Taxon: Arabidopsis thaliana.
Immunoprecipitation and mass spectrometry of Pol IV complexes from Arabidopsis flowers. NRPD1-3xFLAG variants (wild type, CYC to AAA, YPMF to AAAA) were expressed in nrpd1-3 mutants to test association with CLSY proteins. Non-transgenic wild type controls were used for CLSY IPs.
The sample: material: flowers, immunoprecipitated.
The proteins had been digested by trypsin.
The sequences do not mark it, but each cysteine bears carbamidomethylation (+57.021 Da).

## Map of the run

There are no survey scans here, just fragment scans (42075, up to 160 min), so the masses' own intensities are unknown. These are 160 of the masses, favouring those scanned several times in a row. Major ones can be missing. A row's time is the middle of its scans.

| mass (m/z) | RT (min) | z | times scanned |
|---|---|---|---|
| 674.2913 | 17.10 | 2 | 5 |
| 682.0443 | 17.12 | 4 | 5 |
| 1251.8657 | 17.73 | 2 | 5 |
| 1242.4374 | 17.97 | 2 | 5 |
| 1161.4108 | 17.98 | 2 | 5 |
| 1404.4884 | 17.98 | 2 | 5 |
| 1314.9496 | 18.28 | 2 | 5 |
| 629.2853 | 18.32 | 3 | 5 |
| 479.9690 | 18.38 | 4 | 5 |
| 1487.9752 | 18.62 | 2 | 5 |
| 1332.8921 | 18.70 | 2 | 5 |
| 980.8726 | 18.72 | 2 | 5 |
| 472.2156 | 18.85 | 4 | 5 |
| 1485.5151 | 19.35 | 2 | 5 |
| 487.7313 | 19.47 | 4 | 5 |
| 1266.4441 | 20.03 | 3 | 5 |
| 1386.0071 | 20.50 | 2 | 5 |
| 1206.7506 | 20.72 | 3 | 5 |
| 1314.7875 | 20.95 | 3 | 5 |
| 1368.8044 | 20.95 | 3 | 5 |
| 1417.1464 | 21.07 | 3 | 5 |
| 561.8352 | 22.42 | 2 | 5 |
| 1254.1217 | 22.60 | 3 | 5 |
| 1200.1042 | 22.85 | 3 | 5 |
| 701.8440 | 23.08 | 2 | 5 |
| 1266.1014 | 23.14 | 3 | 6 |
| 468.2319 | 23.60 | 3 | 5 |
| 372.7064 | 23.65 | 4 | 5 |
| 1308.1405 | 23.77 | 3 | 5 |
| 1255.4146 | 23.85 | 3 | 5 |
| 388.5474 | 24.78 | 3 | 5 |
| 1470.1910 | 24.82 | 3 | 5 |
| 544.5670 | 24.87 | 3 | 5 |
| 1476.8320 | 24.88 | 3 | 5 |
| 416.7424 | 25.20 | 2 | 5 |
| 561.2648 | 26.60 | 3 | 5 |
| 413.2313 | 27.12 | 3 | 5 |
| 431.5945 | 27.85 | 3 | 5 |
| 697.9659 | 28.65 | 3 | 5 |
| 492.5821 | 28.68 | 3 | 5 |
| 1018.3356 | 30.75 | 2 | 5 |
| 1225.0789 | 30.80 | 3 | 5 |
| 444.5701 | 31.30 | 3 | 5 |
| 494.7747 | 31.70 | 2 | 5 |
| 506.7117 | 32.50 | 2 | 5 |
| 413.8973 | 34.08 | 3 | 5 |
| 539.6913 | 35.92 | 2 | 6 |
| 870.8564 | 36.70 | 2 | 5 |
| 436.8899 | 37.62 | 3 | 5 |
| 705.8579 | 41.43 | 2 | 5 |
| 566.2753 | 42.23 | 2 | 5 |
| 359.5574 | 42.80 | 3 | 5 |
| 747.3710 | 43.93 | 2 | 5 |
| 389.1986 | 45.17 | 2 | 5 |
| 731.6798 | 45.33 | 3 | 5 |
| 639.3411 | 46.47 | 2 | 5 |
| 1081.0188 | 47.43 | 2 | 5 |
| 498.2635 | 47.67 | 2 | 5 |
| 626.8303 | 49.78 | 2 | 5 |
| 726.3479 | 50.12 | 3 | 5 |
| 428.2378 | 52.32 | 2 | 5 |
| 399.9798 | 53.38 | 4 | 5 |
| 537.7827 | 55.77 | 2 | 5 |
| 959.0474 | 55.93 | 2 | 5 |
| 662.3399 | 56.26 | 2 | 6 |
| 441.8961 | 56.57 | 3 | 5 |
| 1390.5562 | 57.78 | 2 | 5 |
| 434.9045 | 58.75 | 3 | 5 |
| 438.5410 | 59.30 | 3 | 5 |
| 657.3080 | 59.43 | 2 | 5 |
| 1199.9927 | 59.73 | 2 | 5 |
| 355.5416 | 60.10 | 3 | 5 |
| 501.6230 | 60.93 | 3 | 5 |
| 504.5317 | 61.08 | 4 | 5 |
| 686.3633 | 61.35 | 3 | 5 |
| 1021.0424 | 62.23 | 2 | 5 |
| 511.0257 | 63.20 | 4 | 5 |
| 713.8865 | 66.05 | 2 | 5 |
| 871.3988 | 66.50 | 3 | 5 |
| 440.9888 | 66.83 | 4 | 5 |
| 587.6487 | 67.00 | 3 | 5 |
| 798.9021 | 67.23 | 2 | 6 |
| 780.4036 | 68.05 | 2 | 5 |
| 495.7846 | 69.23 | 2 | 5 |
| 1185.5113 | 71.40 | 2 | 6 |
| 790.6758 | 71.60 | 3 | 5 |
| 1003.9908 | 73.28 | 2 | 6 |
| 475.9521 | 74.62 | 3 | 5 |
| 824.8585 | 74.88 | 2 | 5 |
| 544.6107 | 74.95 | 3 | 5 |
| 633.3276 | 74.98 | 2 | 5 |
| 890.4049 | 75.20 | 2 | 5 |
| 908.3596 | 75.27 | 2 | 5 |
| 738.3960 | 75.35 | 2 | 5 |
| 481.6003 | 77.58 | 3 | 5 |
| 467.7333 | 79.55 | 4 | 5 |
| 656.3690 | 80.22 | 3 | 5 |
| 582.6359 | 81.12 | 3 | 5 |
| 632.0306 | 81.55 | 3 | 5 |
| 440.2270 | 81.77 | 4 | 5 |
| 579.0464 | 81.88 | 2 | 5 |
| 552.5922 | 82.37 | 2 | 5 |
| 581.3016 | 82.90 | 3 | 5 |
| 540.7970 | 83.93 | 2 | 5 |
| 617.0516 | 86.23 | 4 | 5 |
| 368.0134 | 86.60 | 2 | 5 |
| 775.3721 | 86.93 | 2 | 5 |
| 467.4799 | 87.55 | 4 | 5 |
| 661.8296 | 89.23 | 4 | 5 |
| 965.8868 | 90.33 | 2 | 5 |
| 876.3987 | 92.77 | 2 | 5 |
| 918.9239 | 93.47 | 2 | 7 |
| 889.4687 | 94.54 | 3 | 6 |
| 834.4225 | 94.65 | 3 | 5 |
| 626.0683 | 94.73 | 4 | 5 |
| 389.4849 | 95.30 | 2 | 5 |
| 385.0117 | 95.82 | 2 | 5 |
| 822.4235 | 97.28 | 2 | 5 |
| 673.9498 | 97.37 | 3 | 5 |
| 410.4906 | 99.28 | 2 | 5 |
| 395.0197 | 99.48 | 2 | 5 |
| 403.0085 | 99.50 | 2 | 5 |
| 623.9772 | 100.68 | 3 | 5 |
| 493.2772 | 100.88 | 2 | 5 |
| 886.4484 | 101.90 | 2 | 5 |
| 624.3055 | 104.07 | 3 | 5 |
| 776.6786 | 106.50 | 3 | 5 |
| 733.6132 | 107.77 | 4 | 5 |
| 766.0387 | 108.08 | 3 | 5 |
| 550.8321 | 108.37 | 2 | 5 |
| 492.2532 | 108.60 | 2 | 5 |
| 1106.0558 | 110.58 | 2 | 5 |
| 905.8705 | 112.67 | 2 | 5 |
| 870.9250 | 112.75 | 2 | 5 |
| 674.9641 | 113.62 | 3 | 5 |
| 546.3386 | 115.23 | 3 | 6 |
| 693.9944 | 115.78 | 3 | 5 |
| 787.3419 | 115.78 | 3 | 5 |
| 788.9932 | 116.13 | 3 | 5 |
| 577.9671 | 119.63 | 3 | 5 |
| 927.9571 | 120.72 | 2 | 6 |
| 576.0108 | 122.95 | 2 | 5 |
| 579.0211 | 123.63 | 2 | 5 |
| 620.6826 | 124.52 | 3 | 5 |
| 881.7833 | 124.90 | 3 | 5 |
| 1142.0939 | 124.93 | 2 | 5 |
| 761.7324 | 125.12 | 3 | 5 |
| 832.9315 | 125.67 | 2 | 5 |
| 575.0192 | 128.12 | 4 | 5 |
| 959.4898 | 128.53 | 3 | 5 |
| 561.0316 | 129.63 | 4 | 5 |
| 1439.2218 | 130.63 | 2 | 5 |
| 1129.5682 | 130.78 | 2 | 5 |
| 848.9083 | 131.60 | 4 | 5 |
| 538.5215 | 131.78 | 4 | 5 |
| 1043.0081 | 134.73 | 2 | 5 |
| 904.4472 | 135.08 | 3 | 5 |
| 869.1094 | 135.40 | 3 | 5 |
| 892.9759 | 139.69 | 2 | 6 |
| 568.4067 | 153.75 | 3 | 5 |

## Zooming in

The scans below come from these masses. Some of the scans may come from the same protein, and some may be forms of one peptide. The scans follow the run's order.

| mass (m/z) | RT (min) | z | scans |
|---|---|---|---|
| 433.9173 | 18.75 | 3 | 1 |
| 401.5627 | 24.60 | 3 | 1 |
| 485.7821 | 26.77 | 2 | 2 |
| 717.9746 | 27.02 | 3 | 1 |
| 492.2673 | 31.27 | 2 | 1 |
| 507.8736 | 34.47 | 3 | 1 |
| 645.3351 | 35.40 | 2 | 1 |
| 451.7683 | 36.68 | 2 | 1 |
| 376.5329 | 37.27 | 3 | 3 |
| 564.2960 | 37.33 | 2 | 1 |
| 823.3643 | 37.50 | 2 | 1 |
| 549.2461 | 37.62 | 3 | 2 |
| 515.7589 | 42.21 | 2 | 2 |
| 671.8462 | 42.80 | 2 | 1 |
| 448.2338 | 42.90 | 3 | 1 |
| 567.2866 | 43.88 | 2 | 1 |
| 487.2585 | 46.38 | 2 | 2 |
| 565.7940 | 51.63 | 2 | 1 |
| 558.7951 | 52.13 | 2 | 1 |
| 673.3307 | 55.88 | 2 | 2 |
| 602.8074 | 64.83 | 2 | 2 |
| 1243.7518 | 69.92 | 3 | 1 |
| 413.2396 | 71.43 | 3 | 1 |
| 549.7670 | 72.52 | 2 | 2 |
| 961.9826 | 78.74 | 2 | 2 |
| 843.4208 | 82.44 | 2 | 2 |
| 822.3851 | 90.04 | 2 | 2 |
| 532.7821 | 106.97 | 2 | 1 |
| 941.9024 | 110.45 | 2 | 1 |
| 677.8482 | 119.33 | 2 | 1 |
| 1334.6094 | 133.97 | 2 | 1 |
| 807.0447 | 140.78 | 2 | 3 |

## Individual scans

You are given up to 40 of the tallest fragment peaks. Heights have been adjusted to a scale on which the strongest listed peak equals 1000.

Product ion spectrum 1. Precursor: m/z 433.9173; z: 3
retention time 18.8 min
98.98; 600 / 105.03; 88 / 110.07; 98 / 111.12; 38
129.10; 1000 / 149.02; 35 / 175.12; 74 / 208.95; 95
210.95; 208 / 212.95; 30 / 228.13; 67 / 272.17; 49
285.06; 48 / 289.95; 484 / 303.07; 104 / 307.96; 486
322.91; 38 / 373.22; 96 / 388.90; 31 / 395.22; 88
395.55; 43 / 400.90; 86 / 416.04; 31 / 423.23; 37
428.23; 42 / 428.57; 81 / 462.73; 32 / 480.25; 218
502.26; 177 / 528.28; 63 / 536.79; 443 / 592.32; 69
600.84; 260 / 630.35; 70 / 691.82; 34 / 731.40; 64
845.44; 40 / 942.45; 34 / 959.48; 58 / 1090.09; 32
Peptide matches:
1. VKINNTKETPR | 99%
From: Phosphate transporter PHO1 homolog 3 (PHO1;H3, Q6R8G7)
Peak identities: {"536.79": "y(9)++", "600.84": "y(10)++", "480.25": "y(8)++", "502.26": "y(4)", "373.22": "y(3)", "400.90": "y(10)+++", "175.12": "y(1)", "630.35": "y(5)", "592.32": "y(10)-NH3++", "731.40": "y(6)", "528.28": "y(9)-NH3++", "959.48": "y(8)", "272.17": "y(2)", "428.23": "parent-NH3+++", "845.44": "y(7)", "423.23": "y(7)++"}

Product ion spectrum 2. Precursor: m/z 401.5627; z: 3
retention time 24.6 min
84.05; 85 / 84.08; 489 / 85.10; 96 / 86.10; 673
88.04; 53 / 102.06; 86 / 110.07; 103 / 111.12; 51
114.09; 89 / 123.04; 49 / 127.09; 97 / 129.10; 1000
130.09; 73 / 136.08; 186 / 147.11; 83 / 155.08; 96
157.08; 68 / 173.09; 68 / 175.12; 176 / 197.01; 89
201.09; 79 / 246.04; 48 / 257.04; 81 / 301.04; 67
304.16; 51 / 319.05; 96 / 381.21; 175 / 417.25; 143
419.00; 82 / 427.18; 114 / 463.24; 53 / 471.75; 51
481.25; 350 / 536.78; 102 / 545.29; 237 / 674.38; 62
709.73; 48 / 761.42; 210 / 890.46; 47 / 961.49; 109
Peptide matches:
1. LKAESEKLER | 99%
From: Alanine-tRNA ligase (At2g45060, Q94AZ5)
Peak identities: {"86.10": "Imm-L/I", "84.08": "Imm-K-NH3", "481.25": "y(8)++", "545.29": "y(9)++", "761.42": "y(6)", "175.12": "y(1)", "381.21": "y(6)++", "417.25": "y(3)", "961.49": "y(8)", "536.78": "y(9)-NH3++", "102.06": "Imm-E", "84.05": "Imm-E-H2O", "674.38": "y(5)", "304.16": "y(2)", "890.46": "y(7)"}

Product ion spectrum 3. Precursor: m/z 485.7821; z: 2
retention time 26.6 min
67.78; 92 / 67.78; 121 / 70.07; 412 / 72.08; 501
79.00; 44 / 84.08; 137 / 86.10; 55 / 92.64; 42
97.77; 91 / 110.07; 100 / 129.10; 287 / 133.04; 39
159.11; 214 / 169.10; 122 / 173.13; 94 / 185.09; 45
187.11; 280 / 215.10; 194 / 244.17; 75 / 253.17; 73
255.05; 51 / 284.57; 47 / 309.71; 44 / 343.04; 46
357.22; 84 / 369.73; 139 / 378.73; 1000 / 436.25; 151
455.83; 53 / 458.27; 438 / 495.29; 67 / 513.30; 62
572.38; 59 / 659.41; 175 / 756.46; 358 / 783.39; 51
Peptide matches:
1. VDPSKVTPK | 99%
From: Acyl carrier protein 2, mitochondrial (MTACP2, O80800)
Peak identities: {"378.73": "y(7)++", "72.08": "Imm-V", "70.07": "Imm-P", "756.46": "y(7)", "129.10": "y(1)-H2O", "187.11": "a(2)", "215.10": "b(2)", "659.41": "y(6)", "436.25": "y(8)++", "369.73": "y(7)-H2O++", "84.08": "Imm-K-NH3", "244.17": "y(2)", "513.30": "internal-PSKVT", "572.38": "y(5)", "185.09": "internal-PS"}

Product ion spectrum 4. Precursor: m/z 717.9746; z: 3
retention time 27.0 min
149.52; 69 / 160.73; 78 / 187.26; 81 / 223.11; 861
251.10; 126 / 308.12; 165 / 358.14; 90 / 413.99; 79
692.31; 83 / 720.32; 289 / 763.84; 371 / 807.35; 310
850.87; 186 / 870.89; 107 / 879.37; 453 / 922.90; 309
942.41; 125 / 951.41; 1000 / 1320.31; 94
Peptide matches: not identified

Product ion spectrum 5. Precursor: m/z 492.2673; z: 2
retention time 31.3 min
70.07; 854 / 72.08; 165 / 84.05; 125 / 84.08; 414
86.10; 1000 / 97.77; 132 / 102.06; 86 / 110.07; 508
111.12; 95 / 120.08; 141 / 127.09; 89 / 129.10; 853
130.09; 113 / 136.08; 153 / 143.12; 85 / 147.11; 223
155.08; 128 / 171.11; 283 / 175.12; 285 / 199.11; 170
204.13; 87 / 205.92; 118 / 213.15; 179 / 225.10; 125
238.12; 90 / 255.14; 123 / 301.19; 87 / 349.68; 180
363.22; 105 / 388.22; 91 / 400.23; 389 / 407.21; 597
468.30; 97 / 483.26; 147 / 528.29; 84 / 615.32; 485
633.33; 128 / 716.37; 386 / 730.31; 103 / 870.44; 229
Peptide matches:
1. LGPTSQPQR | 99%
From: Eukaryotic aspartyl protease family protein (MOJ9.20, F4K5B9)
Peak identities: {"86.10": "Imm-L/I", "70.07": "Imm-P", "407.21": "y(7)++", "615.32": "y(5)", "400.23": "y(3)", "716.37": "y(6)", "175.12": "y(1)", "171.11": "b(2)", "870.44": "y(8)", "349.68": "y(6)-H2O++", "199.11": "internal-PT", "483.26": "parent-H2O++", "155.08": "internal-GP", "84.05": "Imm-Q-NH3", "127.09": "internal-GP-CO", "143.12": "a(2)", "528.29": "y(4)"}

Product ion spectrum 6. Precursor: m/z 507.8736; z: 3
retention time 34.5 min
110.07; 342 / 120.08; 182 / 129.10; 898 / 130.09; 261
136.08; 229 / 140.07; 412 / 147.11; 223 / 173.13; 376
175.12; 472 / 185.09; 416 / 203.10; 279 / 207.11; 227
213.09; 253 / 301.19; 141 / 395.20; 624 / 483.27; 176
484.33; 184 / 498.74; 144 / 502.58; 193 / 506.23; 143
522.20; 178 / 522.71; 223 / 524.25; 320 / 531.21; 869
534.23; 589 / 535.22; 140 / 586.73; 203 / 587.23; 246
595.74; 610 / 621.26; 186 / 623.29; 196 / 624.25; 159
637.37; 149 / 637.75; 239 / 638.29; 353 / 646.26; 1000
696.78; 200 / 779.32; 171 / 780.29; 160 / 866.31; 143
Peptide matches:
1. ETTENESANEGYR and a sodium ion in place of a proton (+21.982 Da), position not fixed by the fragments | 90%
From: Photosystem II protein D1 (psbA, P83755)
Peak identities: {"646.26": "y(11)++", "531.21": "y(9)++", "395.20": "y(3)", "595.74": "y(10)++", "175.12": "y(1)", "638.29": "y(5)", "524.25": "y(4)", "203.10": "a(2)", "213.09": "b(2)-H2O", "587.23": "y(10)-NH3++", "637.75": "y(11)-NH3++", "136.08": "Imm-Y", "522.71": "y(9)-NH3++", "586.73": "y(10)-H2O++", "696.78": "y(12)++", "621.26": "y(5)-NH3", "866.31": "b(8)-H2O", "506.23": "y(4)-H2O"}

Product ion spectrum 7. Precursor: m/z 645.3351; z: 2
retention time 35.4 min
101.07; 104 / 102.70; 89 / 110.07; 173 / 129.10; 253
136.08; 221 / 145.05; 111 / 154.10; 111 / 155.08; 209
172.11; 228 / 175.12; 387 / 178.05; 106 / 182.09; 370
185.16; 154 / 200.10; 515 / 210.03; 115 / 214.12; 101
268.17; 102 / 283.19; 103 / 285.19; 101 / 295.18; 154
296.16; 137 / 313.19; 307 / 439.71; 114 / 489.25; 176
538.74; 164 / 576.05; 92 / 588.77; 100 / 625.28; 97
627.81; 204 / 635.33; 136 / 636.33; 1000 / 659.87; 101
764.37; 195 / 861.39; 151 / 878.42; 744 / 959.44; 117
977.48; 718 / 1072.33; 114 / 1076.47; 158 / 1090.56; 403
Peptide matches:
1. QAIVNENMSKR | 99%
From: Transmembrane emp24 domain-containing protein p24beta2 (At3g07680, Q9S7M9)
Peak identities: {"636.33": "parent-H2O++", "878.42": "y(7)", "977.48": "y(8)", "200.10": "b(2)", "1090.56": "y(9)", "175.12": "y(1)", "182.09": "b(2)-H2O", "313.19": "b(3)", "172.11": "a(2)", "764.37": "y(6)", "489.25": "y(8)++", "295.18": "b(3)-H2O", "861.39": "y(7)-NH3", "296.16": "b(3)-NH3", "635.33": "y(5)", "439.71": "y(7)++", "101.07": "a(1)", "285.19": "a(3)", "214.12": "internal-VN"}

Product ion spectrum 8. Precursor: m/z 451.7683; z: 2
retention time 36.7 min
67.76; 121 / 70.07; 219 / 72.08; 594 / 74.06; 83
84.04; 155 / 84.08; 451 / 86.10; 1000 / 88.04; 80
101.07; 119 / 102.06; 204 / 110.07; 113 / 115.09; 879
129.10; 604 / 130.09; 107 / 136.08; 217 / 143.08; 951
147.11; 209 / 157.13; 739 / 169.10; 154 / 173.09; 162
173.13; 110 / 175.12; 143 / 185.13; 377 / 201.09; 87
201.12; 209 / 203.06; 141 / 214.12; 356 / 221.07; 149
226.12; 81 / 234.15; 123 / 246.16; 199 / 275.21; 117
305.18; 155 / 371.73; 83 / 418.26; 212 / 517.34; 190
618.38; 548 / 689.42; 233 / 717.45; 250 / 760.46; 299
Peptide matches:
1. AAAATVLASK | 99%
From: Uncharacterized protein At2g24330 (At2g24330, Q9ZQ34)
Peak identities: {"86.10": "Imm-L/I", "143.08": "b(2)", "115.09": "a(2)", "157.13": "internal-LA-CO", "129.10": "y(1)-H2O", "72.08": "Imm-V", "618.38": "y(6)", "84.08": "Imm-K-NH3", "185.13": "internal-LA", "214.12": "b(3)", "760.46": "y(8)", "689.42": "y(7)", "418.26": "y(4)", "147.11": "y(1)", "201.12": "internal-TV", "517.34": "y(5)", "173.09": "internal-AT", "305.18": "y(3)", "234.15": "y(2)", "173.13": "internal-TV-CO", "130.09": "y(1)-NH3", "371.73": "y(8)-H2O++", "74.06": "Imm-T"}

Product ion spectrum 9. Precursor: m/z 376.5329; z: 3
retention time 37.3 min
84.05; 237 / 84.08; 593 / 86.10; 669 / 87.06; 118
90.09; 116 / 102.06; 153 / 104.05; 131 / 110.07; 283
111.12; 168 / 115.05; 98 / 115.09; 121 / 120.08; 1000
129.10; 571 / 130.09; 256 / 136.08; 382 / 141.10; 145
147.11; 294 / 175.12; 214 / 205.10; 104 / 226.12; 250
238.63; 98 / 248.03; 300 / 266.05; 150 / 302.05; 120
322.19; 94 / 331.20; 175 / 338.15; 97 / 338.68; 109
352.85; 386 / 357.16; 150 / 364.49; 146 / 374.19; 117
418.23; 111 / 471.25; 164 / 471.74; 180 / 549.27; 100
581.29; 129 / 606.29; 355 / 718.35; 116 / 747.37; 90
Peptide matches:
1. APQLHAEAYK | 90%
From: Mitochondrial import receptor subunit TOM20-3 (TOM20-3, P82874)
Peak identities: {"86.10": "Imm-L/I", "84.08": "Imm-K-NH3", "129.10": "y(1)-H2O", "352.85": "y(9)+++", "136.08": "Imm-Y", "147.11": "y(1)", "110.07": "Imm-H", "130.09": "y(1)-NH3", "84.05": "Imm-E-H2O", "471.74": "y(8)-NH3++", "471.25": "y(8)-H2O++", "102.06": "Imm-E", "141.10": "a(2)", "581.29": "y(5)", "374.19": "b(7)++", "718.35": "y(6)", "322.19": "internal-LHA", "747.37": "b(7)"}

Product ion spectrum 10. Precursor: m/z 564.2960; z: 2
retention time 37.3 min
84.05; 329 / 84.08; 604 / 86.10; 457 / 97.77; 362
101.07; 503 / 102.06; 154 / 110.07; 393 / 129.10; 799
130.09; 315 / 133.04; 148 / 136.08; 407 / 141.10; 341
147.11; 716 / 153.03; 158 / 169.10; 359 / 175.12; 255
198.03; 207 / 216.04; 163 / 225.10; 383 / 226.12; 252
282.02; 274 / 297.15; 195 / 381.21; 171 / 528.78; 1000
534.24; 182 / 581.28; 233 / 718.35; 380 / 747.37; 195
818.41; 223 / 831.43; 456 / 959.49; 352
The same neutral mass as scan 9, in a different charge state and at about the same time. Shared peaks include that scan's b(7), y(1), y(5) and y(6).
Peptide matches:
1. APQLHAEAYK | 99%
From: Mitochondrial import receptor subunit TOM20-3 (TOM20-3, P82874)
Peak identities: {"528.78": "y(9)++", "129.10": "y(1)-H2O", "147.11": "y(1)", "84.08": "Imm-K-NH3", "101.07": "Imm-Q", "86.10": "Imm-L/I", "831.43": "y(7)", "136.08": "Imm-Y", "110.07": "Imm-H", "718.35": "y(6)", "169.10": "b(2)", "959.49": "y(8)", "141.10": "a(2)", "84.05": "Imm-E-H2O", "130.09": "y(1)-NH3", "226.12": "internal-PQ", "581.28": "y(5)", "818.41": "b(8)", "747.37": "b(7)", "297.15": "b(3)", "381.21": "y(3)", "102.06": "Imm-E"}

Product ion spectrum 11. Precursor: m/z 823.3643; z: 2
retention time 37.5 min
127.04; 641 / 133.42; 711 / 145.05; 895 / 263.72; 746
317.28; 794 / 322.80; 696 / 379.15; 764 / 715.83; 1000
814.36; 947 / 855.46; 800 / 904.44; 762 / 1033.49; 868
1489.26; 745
Peptide matches:
1. SQEHMEAIQEGGSSR | 60%
2. something unlisted | 40%
From: Phosphate transporter PHO1 homolog 3 (PHO1;H3, Q6R8G7), if the peptide is right
Peak identities: {"715.83": "y(13)++", "814.36": "parent-H2O++", "1033.49": "y(10)", "904.44": "y(9)"}

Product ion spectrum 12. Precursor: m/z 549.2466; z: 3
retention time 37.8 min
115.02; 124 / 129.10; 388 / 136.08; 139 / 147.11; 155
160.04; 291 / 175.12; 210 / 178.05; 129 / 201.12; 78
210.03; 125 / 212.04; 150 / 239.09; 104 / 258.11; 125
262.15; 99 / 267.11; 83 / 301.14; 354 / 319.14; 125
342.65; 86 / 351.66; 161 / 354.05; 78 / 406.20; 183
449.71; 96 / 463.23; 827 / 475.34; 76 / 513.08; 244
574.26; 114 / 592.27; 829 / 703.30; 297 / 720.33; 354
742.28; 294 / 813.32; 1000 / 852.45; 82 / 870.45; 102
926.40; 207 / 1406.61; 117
Peptide matches:
1. SQEHMEAIQEGGSSR | 99%
From: Phosphate transporter PHO1 homolog 3 (PHO1;H3, Q6R8G7)
Peak identities: {"813.32": "b(7)", "592.27": "y(6)", "463.23": "y(5)", "720.33": "y(7)", "703.30": "y(7)-NH3", "742.28": "b(6)", "175.12": "y(1)", "926.40": "b(8)", "406.20": "y(4)", "351.66": "y(7)-H2O++", "258.11": "internal-QE", "574.26": "y(6)-H2O", "262.15": "y(2)"}

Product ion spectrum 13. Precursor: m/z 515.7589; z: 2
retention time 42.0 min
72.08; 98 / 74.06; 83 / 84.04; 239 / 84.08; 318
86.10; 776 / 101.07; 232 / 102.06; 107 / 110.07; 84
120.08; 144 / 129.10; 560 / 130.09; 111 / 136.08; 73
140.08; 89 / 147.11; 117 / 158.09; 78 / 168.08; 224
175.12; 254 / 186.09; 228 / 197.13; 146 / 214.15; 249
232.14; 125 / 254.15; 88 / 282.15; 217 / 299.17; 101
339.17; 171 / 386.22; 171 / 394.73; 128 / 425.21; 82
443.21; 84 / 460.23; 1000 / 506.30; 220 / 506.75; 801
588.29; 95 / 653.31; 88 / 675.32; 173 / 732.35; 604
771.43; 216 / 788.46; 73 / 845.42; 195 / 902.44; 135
Peptide matches:
1. QGLGSQPMGR | 99%
From: Mitochondrial import receptor subunit TOM20-3 (TOM20-3, P82874)
Peak identities: {"460.23": "y(4)", "506.75": "parent-H2O++", "86.10": "Imm-L/I", "732.35": "y(7)", "175.12": "y(1)", "84.04": "Imm-Q-NH3", "101.07": "a(1)", "186.09": "b(2)", "168.08": "b(2)-H2O", "282.15": "b(3)-NH3", "845.42": "y(8)", "675.32": "y(6)", "339.17": "b(4)-NH3", "902.44": "y(9)", "232.14": "y(2)", "299.17": "b(3)", "588.29": "y(5)", "443.21": "y(4)-NH3", "425.21": "b(5)-H2O", "158.09": "a(2)"}

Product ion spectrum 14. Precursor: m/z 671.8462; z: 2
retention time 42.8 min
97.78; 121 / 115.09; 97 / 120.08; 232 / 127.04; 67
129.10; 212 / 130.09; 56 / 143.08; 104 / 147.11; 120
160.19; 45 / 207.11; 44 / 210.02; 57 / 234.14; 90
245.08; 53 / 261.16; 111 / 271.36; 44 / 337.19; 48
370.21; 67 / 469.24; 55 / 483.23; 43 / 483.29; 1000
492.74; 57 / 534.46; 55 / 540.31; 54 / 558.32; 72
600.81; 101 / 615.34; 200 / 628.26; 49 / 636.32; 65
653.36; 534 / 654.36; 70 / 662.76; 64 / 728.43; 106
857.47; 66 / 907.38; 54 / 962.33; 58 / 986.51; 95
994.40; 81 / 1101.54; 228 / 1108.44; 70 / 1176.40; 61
Peptide matches:
1. AAVDEELGPDAKK | 99%
From: Pre-mRNA-processing factor 19 homolog 2 (PRP19B, O22785)
Peak identities: {"1101.54": "y(10)", "129.10": "y(1)-H2O", "615.34": "y(6)", "147.11": "y(1)", "728.43": "y(7)", "143.08": "b(2)", "600.81": "y(11)++", "115.09": "a(2)", "986.51": "y(9)", "558.32": "y(5)", "857.47": "y(8)", "636.32": "y(12)++", "130.09": "y(1)-NH3", "540.31": "y(5)-H2O"}

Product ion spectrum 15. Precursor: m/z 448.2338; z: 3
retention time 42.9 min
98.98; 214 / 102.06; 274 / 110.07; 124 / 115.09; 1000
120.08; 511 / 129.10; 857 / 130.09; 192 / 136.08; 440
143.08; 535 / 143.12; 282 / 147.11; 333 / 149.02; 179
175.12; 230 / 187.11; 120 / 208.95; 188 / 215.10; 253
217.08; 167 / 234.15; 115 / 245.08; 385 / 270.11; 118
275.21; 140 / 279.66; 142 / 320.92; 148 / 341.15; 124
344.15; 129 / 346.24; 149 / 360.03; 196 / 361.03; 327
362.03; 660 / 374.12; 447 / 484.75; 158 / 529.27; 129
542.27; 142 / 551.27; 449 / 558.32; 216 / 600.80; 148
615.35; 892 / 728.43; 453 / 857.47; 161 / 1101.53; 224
The same neutral mass as scan 14, in a different charge state and at about the same time. Shared peaks include that scan's b(2), y(1), y(5), y(6), y(7), y(8) and y(11)++.
Peptide matches:
1. AAVDEELGPDAKK | 99%
From: Pre-mRNA-processing factor 19 homolog 2 (PRP19B, O22785)
Peak identities: {"115.09": "a(2)", "615.35": "y(6)", "129.10": "y(1)-H2O", "143.08": "b(2)", "728.43": "y(7)", "551.27": "y(10)++", "374.12": "internal-DEE", "245.08": "internal-DE", "147.11": "y(1)", "102.06": "Imm-E", "215.10": "internal-VD", "558.32": "y(5)", "130.09": "y(1)-NH3", "217.08": "internal-DE-CO", "857.47": "y(8)", "484.75": "y(9)-H2O++", "346.24": "y(3)", "600.80": "y(11)++", "279.66": "y(5)++", "542.27": "y(10)-H2O++", "275.21": "y(2)", "344.15": "internal-VDE", "341.15": "internal-GPDA", "187.11": "internal-VD-CO", "270.11": "internal-GPD"}

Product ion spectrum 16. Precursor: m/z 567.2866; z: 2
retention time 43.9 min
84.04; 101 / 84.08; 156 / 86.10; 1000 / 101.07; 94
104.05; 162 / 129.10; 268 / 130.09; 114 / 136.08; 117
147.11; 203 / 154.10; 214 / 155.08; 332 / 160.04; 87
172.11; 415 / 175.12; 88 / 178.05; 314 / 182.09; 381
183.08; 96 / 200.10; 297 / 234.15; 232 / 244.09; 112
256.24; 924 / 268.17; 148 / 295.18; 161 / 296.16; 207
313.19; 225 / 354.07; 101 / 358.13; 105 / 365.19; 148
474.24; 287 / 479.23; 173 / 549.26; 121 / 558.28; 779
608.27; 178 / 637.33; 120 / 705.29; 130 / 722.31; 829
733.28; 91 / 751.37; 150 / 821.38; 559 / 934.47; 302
Compared with scan 7, this peptide measures about 156.10 Da lighter. The peaks in common include scan 7's b(2) and b(3). Moved by the same mass: that scan's y(5) to 479.23 (y(4) here), y(6) to 608.27 (y(5) here), y(7) to 722.31 (y(6) here), y(8) to 821.38 (y(7) here), y(9) to 934.47 (y(8) here).
Peptide matches:
1. QAIVNENMSK | 99%
From: Transmembrane emp24 domain-containing protein p24beta2 (At3g07680, Q9S7M9)
Peak identities: {"86.10": "Imm-L/I", "722.31": "y(6)", "558.28": "parent-H2O++", "821.38": "y(7)", "172.11": "a(2)", "182.09": "b(2)-H2O", "934.47": "y(8)", "200.10": "b(2)", "129.10": "y(1)-H2O", "234.15": "y(2)", "313.19": "b(3)", "296.16": "b(3)-NH3", "147.11": "y(1)", "608.27": "y(5)", "479.23": "y(4)", "104.05": "Imm-M", "295.18": "b(3)-H2O", "84.08": "Imm-K-NH3", "751.37": "b(7)-H2O", "365.19": "y(3)", "705.29": "y(6)-NH3", "637.33": "b(6)-H2O", "130.09": "y(1)-NH3", "244.09": "internal-NE", "358.13": "internal-NEN", "84.04": "Imm-E-H2O", "183.08": "b(2)-NH3", "101.07": "a(1)"}

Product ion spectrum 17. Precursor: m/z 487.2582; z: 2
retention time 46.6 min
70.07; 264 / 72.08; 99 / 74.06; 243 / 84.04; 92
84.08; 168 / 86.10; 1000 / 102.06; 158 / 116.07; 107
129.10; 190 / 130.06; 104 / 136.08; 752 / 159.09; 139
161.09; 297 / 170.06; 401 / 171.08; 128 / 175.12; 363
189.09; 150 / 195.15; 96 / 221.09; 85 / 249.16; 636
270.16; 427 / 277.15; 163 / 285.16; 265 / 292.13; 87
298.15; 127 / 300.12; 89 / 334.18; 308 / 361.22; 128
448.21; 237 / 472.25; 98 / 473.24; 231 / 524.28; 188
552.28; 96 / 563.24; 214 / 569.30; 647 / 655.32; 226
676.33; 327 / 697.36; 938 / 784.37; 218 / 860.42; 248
Peptide matches:
1. IYGAPPAER | 99%
From: Photosynthetic NDH subunit of subcomplex B 2, chloroplastic (PNSB2, Q94AQ8)
Peak identities: {"86.10": "Imm-L/I", "697.36": "y(7)", "136.08": "Imm-Y", "569.30": "y(5)", "249.16": "a(2)", "175.12": "y(1)", "334.18": "b(3)", "285.16": "y(5)++", "70.07": "Imm-P", "860.42": "y(8)", "277.15": "b(2)", "102.06": "Imm-E", "472.25": "y(4)", "552.28": "y(5)-NH3", "84.04": "Imm-E-H2O", "292.13": "internal-YGA", "221.09": "internal-YG"}
Probably mixed in: TSEMYSVR, charge 2, m/z 486.73; its peaks: b(2) 189.09, y(3) 361.22, y(4) 524.28, y(5) 655.32, y(6) 784.37

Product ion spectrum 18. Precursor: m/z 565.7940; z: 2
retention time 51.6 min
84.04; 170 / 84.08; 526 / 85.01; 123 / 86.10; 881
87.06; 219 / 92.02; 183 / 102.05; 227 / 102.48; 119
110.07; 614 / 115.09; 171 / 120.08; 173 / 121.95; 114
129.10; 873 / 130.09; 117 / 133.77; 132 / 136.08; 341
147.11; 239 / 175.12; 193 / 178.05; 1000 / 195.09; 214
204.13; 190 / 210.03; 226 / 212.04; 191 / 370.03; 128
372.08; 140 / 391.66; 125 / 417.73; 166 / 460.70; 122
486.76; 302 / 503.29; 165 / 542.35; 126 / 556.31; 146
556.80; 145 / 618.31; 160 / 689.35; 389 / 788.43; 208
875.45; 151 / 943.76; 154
Peptide matches:
1. TGPSVADAAVSR | 99%
From: GEM-like protein 1 (FIP1, Q9SE96)
Peak identities: {"689.35": "y(7)", "486.76": "y(10)++", "788.43": "y(8)", "175.12": "y(1)", "503.29": "y(5)", "618.31": "y(6)", "875.45": "y(9)"}

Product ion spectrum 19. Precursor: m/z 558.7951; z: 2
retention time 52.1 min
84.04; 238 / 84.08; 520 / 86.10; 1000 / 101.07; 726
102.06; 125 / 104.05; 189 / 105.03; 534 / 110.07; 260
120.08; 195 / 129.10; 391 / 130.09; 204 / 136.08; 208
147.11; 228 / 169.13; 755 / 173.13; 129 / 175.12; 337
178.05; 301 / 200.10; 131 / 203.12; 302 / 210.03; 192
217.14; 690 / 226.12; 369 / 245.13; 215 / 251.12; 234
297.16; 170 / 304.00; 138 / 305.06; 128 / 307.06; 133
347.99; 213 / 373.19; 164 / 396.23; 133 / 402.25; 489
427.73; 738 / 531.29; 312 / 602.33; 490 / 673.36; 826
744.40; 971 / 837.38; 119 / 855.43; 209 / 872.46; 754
Peptide matches:
1. LMQAAAEGAVR | 99%
From: F1C9.29 protein (F1C9.29, Q9S7R2)
Peak identities: {"86.10": "Imm-L/I", "744.40": "y(8)", "673.36": "y(7)", "872.46": "y(9)", "427.73": "y(9)-H2O++", "101.07": "Imm-Q", "217.14": "a(2)", "602.33": "y(6)", "402.25": "y(4)", "175.12": "y(1)", "531.29": "y(5)", "84.04": "Imm-E-H2O", "245.13": "b(2)", "855.43": "y(9)-NH3", "104.05": "Imm-M", "373.19": "b(3)", "200.10": "internal-QA", "102.06": "Imm-E"}

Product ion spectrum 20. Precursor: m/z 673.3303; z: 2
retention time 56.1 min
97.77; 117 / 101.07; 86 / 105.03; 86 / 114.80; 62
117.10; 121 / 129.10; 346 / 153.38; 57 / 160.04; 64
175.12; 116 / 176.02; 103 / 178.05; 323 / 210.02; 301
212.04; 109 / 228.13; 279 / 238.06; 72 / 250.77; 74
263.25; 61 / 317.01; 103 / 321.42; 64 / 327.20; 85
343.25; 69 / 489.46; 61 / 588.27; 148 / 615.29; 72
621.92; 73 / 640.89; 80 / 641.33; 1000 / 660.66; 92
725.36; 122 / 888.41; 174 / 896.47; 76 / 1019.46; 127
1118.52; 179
Peptide matches:
1. VQVMYDKYSGR | 99%
From: Small ribosomal subunit protein cS22 (PSRP2, Q8VYM4)
Peak identities: {"228.13": "b(2)", "1118.52": "y(9)", "888.41": "y(7)", "1019.46": "y(8)", "725.36": "y(6)", "175.12": "y(1)", "101.07": "Imm-Q", "327.20": "b(3)", "615.29": "y(10)-NH3++"}

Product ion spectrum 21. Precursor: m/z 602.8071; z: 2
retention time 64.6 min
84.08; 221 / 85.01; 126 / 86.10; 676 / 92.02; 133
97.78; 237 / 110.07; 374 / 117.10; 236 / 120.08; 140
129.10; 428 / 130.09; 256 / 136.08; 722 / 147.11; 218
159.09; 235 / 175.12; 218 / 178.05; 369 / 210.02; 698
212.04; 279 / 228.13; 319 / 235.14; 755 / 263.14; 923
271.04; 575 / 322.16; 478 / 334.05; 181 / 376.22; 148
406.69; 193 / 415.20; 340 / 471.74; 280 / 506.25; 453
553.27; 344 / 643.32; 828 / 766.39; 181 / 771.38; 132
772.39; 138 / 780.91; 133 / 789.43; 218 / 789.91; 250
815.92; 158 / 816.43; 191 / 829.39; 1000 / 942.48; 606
Peptide matches:
1. VYLWHETTR | 99%
From: Photosystem I iron-sulfur center (psaC, P62090)
Peak identities: {"829.39": "y(6)", "263.14": "b(2)", "643.32": "y(5)", "235.14": "a(2)", "136.08": "Imm-Y", "86.10": "Imm-L/I", "942.48": "y(7)", "322.16": "y(5)++", "506.25": "y(4)", "110.07": "Imm-H", "553.27": "y(8)++", "415.20": "y(6)++", "471.74": "y(7)++", "159.09": "Imm-W", "175.12": "y(1)", "406.69": "y(6)-NH3++", "376.22": "b(3)"}

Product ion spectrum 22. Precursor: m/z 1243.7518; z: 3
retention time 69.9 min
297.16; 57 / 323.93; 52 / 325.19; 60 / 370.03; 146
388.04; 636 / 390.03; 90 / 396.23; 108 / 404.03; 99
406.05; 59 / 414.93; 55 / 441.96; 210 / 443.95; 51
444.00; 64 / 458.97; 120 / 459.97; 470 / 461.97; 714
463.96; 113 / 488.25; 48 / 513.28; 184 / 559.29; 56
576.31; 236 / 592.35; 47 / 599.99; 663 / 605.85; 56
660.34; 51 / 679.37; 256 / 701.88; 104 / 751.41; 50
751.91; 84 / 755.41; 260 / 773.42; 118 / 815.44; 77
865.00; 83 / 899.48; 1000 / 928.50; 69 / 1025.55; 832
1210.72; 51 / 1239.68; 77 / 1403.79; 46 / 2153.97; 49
Peptide matches: unknown

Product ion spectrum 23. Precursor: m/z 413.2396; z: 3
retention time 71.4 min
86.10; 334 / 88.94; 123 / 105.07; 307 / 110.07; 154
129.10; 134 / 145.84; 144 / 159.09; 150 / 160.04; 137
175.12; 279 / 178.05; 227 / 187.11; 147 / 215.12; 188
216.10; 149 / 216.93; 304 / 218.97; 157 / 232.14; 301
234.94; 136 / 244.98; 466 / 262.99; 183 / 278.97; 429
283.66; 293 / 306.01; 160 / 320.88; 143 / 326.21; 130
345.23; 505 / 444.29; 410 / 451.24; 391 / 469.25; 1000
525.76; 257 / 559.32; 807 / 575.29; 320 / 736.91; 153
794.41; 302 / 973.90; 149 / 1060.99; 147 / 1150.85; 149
Peptide matches:
1. GARPSPIDVLGR | 99%
From: Phosphate transporter PHO1 homolog 3 (PHO1;H3, Q6R8G7)
Peak identities: {"469.25": "b(5)", "559.32": "y(5)", "345.23": "y(3)", "444.29": "y(4)", "451.24": "b(5)-H2O", "86.10": "Imm-L/I", "794.41": "b(8)", "232.14": "y(2)", "283.66": "b(6)++", "175.12": "y(1)", "215.12": "y(2)-NH3"}

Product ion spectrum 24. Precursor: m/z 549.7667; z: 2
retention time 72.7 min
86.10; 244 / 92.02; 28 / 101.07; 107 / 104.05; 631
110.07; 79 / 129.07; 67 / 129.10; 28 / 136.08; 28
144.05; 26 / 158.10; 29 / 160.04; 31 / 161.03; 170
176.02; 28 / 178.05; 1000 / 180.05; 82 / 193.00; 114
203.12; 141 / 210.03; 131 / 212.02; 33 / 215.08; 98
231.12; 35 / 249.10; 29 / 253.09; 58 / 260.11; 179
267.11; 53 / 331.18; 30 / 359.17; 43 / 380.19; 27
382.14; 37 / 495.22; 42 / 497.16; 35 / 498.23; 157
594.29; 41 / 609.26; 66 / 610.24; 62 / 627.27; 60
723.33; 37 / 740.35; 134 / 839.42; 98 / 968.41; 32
Peptide matches:
1. GAMVIEHDNL | 99%
From: Photosynthetic NDH subunit of subcomplex B 2, chloroplastic (PNSB2, Q94AQ8)
Peak identities: {"104.05": "Imm-M", "86.10": "Imm-L/I", "260.11": "b(3)", "498.23": "y(4)", "203.12": "internal-MV-CO", "740.35": "y(6)", "101.07": "a(2)", "839.42": "y(7)", "110.07": "Imm-H", "129.07": "b(2)", "609.26": "y(5)-H2O", "610.24": "y(5)-NH3", "627.27": "y(5)", "253.09": "internal-HD", "267.11": "internal-EH", "359.17": "b(4)", "495.22": "internal-IEHD", "723.33": "y(6)-NH3", "382.14": "internal-EHD", "231.12": "internal-MV", "331.18": "a(4)", "249.10": "internal-EH-H2O", "380.19": "internal-IEH"}

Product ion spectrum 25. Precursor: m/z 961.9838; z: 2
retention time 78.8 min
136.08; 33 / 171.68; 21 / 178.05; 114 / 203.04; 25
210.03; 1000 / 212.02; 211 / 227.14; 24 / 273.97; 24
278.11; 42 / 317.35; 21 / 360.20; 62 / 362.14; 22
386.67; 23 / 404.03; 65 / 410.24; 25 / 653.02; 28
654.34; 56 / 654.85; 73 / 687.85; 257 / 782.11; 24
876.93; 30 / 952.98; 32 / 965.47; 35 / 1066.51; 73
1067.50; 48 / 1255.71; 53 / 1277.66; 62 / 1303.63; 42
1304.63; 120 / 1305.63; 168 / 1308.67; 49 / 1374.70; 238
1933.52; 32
Peptide matches:
1. AVYNTPPSKFETIDQGR | 90%
From: Photosynthetic NDH subunit of subcomplex B 2, chloroplastic (PNSB2, Q94AQ8)
Peak identities: {"687.85": "y(12)++", "1374.70": "y(12)", "1277.66": "y(11)", "360.20": "y(3)", "965.47": "y(8)", "136.08": "Imm-Y", "952.98": "parent-H2O++", "876.93": "y(15)++", "410.24": "internal-PPSK"}

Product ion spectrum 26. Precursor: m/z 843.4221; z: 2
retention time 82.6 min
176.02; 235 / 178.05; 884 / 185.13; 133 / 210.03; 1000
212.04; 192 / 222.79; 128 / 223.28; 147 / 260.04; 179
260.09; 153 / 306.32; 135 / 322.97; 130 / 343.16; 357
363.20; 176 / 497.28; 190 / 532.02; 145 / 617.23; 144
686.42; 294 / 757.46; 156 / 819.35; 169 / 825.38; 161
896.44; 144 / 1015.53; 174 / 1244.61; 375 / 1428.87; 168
Peptide matches:
1. VGGEVNDEEAPLITSR | 90%
From: Probable sugar phosphate/phosphate translocator At3g17430 (At3g17430, Q9LRP2)
Peak identities: {"1244.61": "y(11)", "343.16": "b(4)", "686.42": "y(6)", "363.20": "y(3)", "1015.53": "y(9)", "757.46": "y(7)"}

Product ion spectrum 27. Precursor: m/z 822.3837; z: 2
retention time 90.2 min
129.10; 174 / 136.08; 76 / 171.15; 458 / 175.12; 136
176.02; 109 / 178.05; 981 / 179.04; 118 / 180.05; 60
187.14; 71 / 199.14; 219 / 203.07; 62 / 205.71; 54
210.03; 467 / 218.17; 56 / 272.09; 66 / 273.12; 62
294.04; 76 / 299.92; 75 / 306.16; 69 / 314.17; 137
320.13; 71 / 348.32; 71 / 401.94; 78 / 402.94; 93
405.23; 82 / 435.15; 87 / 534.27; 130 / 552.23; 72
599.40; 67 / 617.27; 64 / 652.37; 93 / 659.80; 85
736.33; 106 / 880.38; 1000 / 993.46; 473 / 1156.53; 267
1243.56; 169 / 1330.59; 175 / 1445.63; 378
Peptide matches:
1. VVDSSYLGSSDEVMR | 99%
From: Phosphate transporter PHO1 homolog 3 (PHO1;H3, Q6R8G7)
Peak identities: {"880.38": "y(8)", "993.46": "y(9)", "171.15": "a(2)", "1445.63": "y(13)", "1156.53": "y(10)", "199.14": "b(2)", "1330.59": "y(12)", "1243.56": "y(11)", "314.17": "b(3)", "175.12": "y(1)", "534.27": "y(4)", "736.33": "y(6)", "405.23": "y(3)", "136.08": "Imm-Y", "306.16": "y(2)", "203.07": "internal-DS"}

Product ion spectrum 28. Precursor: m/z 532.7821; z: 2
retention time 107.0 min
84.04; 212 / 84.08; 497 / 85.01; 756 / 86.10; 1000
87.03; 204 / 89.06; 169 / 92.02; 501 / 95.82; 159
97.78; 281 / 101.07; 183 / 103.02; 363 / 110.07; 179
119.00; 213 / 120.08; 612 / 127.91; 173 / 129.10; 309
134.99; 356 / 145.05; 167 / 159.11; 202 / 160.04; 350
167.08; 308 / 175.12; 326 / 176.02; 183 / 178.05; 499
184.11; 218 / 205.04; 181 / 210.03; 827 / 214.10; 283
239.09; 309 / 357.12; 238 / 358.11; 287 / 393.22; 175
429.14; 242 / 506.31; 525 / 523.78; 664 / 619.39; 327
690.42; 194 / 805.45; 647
Peptide matches:
1. QMDALIAFR | 99%
From: Phosphate transporter PHO1 homolog 3 (PHO1;H3, Q6R8G7) (or a close relative)
Peak identities: {"86.10": "Imm-L/I", "523.78": "parent-H2O++", "805.45": "y(7)", "120.08": "Imm-F", "506.31": "y(4)", "619.39": "y(5)", "175.12": "y(1)", "358.11": "b(3)-NH3", "429.14": "b(4)-NH3", "357.12": "b(3)-H2O", "84.04": "Imm-Q-NH3", "690.42": "y(6)", "101.07": "a(1)", "393.22": "y(3)"}

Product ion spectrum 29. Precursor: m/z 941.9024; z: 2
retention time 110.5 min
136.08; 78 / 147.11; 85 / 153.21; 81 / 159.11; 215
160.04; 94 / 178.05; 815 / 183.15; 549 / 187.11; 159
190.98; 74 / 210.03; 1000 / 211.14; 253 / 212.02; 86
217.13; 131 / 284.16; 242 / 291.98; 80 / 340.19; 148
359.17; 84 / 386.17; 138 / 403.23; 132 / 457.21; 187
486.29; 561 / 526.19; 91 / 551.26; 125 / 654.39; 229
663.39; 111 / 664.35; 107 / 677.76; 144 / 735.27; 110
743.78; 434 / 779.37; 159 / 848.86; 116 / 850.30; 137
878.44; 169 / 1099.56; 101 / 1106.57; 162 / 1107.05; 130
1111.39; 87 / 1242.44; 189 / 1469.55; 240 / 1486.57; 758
Peptide matches:
1. SVPLPFNYDEDDDKDN | 90%
From: Phosphate transporter PHO1 homolog 3 (PHO1;H3, Q6R8G7)
Peak identities: {"1486.57": "y(12)", "743.78": "y(12)++", "284.16": "b(3)", "1469.55": "y(12)-NH3", "159.11": "a(2)", "1242.44": "y(10)", "187.11": "b(2)", "850.30": "y(7)", "848.86": "y(14)++", "735.27": "y(12)-NH3++", "1111.39": "y(9)-NH3", "136.08": "Imm-Y"}

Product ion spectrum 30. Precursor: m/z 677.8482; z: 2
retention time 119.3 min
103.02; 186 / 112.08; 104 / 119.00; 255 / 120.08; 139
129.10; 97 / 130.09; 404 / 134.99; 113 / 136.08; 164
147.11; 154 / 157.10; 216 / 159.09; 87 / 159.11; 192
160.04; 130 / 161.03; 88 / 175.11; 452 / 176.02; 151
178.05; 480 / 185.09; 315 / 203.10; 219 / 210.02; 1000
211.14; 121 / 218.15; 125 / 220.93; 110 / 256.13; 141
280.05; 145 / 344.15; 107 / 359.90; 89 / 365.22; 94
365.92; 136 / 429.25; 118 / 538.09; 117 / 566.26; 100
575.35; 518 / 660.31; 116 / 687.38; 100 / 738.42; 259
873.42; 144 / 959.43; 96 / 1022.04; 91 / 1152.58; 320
Peptide matches:
1. TTADDLYPLFAK | 99%
From: Serine/arginine-rich splicing factor SC35 (SC35, Q9FMG4)
Peak identities: {"575.35": "y(5)", "175.11": "a(2)", "130.09": "y(1)-NH3", "1152.58": "y(10)", "185.09": "b(2)-H2O", "738.42": "y(6)", "203.10": "b(2)", "136.08": "Imm-Y", "147.11": "y(1)", "256.13": "b(3)-H2O", "120.08": "Imm-F", "218.15": "y(2)", "211.14": "internal-PL", "429.25": "internal-PLFA", "344.15": "internal-DDL", "129.10": "y(1)-H2O", "365.22": "y(3)"}

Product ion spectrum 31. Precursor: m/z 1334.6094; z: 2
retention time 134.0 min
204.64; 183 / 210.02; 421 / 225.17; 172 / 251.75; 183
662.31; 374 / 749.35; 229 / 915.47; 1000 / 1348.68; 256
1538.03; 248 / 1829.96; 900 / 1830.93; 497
Peptide matches:
1. GCSYCPNPPLSSPFELLSPSEAMK | 60%
2. something unlisted | 40%
From: Photosynthetic NDH subunit of subcomplex B 2, chloroplastic (PNSB2, Q94AQ8), if the peptide is right
Peak identities: {"915.47": "y(17)++", "662.31": "y(6)", "1348.68": "y(12)", "749.35": "y(7)"}

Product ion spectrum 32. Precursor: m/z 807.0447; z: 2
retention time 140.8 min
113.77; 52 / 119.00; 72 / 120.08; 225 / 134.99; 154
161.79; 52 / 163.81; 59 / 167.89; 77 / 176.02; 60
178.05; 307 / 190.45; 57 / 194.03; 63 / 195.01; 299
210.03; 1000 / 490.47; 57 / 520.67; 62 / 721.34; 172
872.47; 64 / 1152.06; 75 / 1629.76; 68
Peptide matches: unassigned

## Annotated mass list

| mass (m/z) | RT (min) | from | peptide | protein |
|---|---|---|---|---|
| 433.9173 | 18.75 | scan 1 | VKINNTKETPR | PHO1;H3 |
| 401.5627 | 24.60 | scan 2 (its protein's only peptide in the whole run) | LKAESEKLER | Alanine-tRNA ligase (Q94AZ5) (rests on one peptide) |
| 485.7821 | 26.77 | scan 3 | VDPSKVTPK | MTACP2 |
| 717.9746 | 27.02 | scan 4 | unknown | - |
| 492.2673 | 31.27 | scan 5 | LGPTSQPQR | MOJ9.20 |
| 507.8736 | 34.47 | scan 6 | ETTENESANEGYR and a sodium ion in place of a proton (+21.982 Da), position not fixed by the fragments | psbA |
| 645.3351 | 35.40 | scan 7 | QAIVNENMSKR | At3g07680 |
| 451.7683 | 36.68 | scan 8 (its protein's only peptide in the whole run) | AAAATVLASK | At2g24330 (rests on one peptide) |
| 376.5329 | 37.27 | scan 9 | APQLHAEAYK | TOM20-3 |
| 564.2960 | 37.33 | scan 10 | APQLHAEAYK | TOM20-3 |
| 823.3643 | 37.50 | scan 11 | SQEHMEAIQEGGSSR (uncertain) | PHO1;H3, if the peptide is right |
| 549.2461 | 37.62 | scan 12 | SQEHMEAIQEGGSSR | PHO1;H3 |
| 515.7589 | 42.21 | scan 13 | QGLGSQPMGR | TOM20-3 |
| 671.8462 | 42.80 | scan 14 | AAVDEELGPDAKK | PRP19B |
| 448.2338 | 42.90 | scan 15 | AAVDEELGPDAKK | PRP19B |
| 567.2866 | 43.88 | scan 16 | QAIVNENMSK | At3g07680 |
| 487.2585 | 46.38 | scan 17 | IYGAPPAER | PNSB2 |
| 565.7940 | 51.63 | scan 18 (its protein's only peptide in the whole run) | TGPSVADAAVSR | FIP1 (rests on one peptide) |
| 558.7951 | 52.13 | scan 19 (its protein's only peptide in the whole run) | LMQAAAEGAVR | F1C9.29 (rests on one peptide) |
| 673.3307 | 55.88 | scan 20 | VQVMYDKYSGR | PSRP2 |
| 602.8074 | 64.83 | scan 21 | VYLWHETTR | psaC |
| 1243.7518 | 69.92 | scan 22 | unknown | - |
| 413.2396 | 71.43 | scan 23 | GARPSPIDVLGR | PHO1;H3 |
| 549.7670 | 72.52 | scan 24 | GAMVIEHDNL | PNSB2 |
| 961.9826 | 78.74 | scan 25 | AVYNTPPSKFETIDQGR | PNSB2 |
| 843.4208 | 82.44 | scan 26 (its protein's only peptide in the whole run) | VGGEVNDEEAPLITSR | At3g17430 (rests on one peptide) |
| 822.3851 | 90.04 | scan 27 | VVDSSYLGSSDEVMR | PHO1;H3 |
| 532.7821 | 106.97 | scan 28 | QMDALIAFR | PHO1;H3 (or a close relative) |
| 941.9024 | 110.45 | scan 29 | SVPLPFNYDEDDDKDN | PHO1;H3 |
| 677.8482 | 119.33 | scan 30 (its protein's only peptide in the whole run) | TTADDLYPLFAK | SC35 (rests on one peptide) |
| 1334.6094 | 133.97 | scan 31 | GCSYCPNPPLSSPFELLSPSEAMK (uncertain) | PNSB2, if the peptide is right |
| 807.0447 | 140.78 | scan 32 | unknown | - |

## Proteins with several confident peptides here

- Scans 1, 12, 23, 27, 28 and 29: 6 peptides of Phosphate transporter PHO1 homolog 3 (PHO1;H3, Q6R8G7). These scans cover residues 157-165, 212-226, 262-284, 360-374 and 798-813 of its 813 residues. 1 of the peptides could also come from a close relative. Scan 11 may belong here too.
- Scans 7 and 16: 2 peptides of Transmembrane emp24 domain-containing protein p24beta2 (At3g07680, Q9S7M9). These scans cover residues 162-172 of its 208 residues.
- Scans 9, 10 and 13: 2 peptides of Mitochondrial import receptor subunit TOM20-3 (TOM20-3, P82874). These scans cover residues 132-151 of its 202 residues.
- Scans 17, 24 and 25: 3 peptides of Photosynthetic NDH subunit of subcomplex B 2, chloroplastic (PNSB2, Q94AQ8). These scans cover residues 258-266, 269-285 and 339-348 of its 348 residues. Scan 31 may belong here too.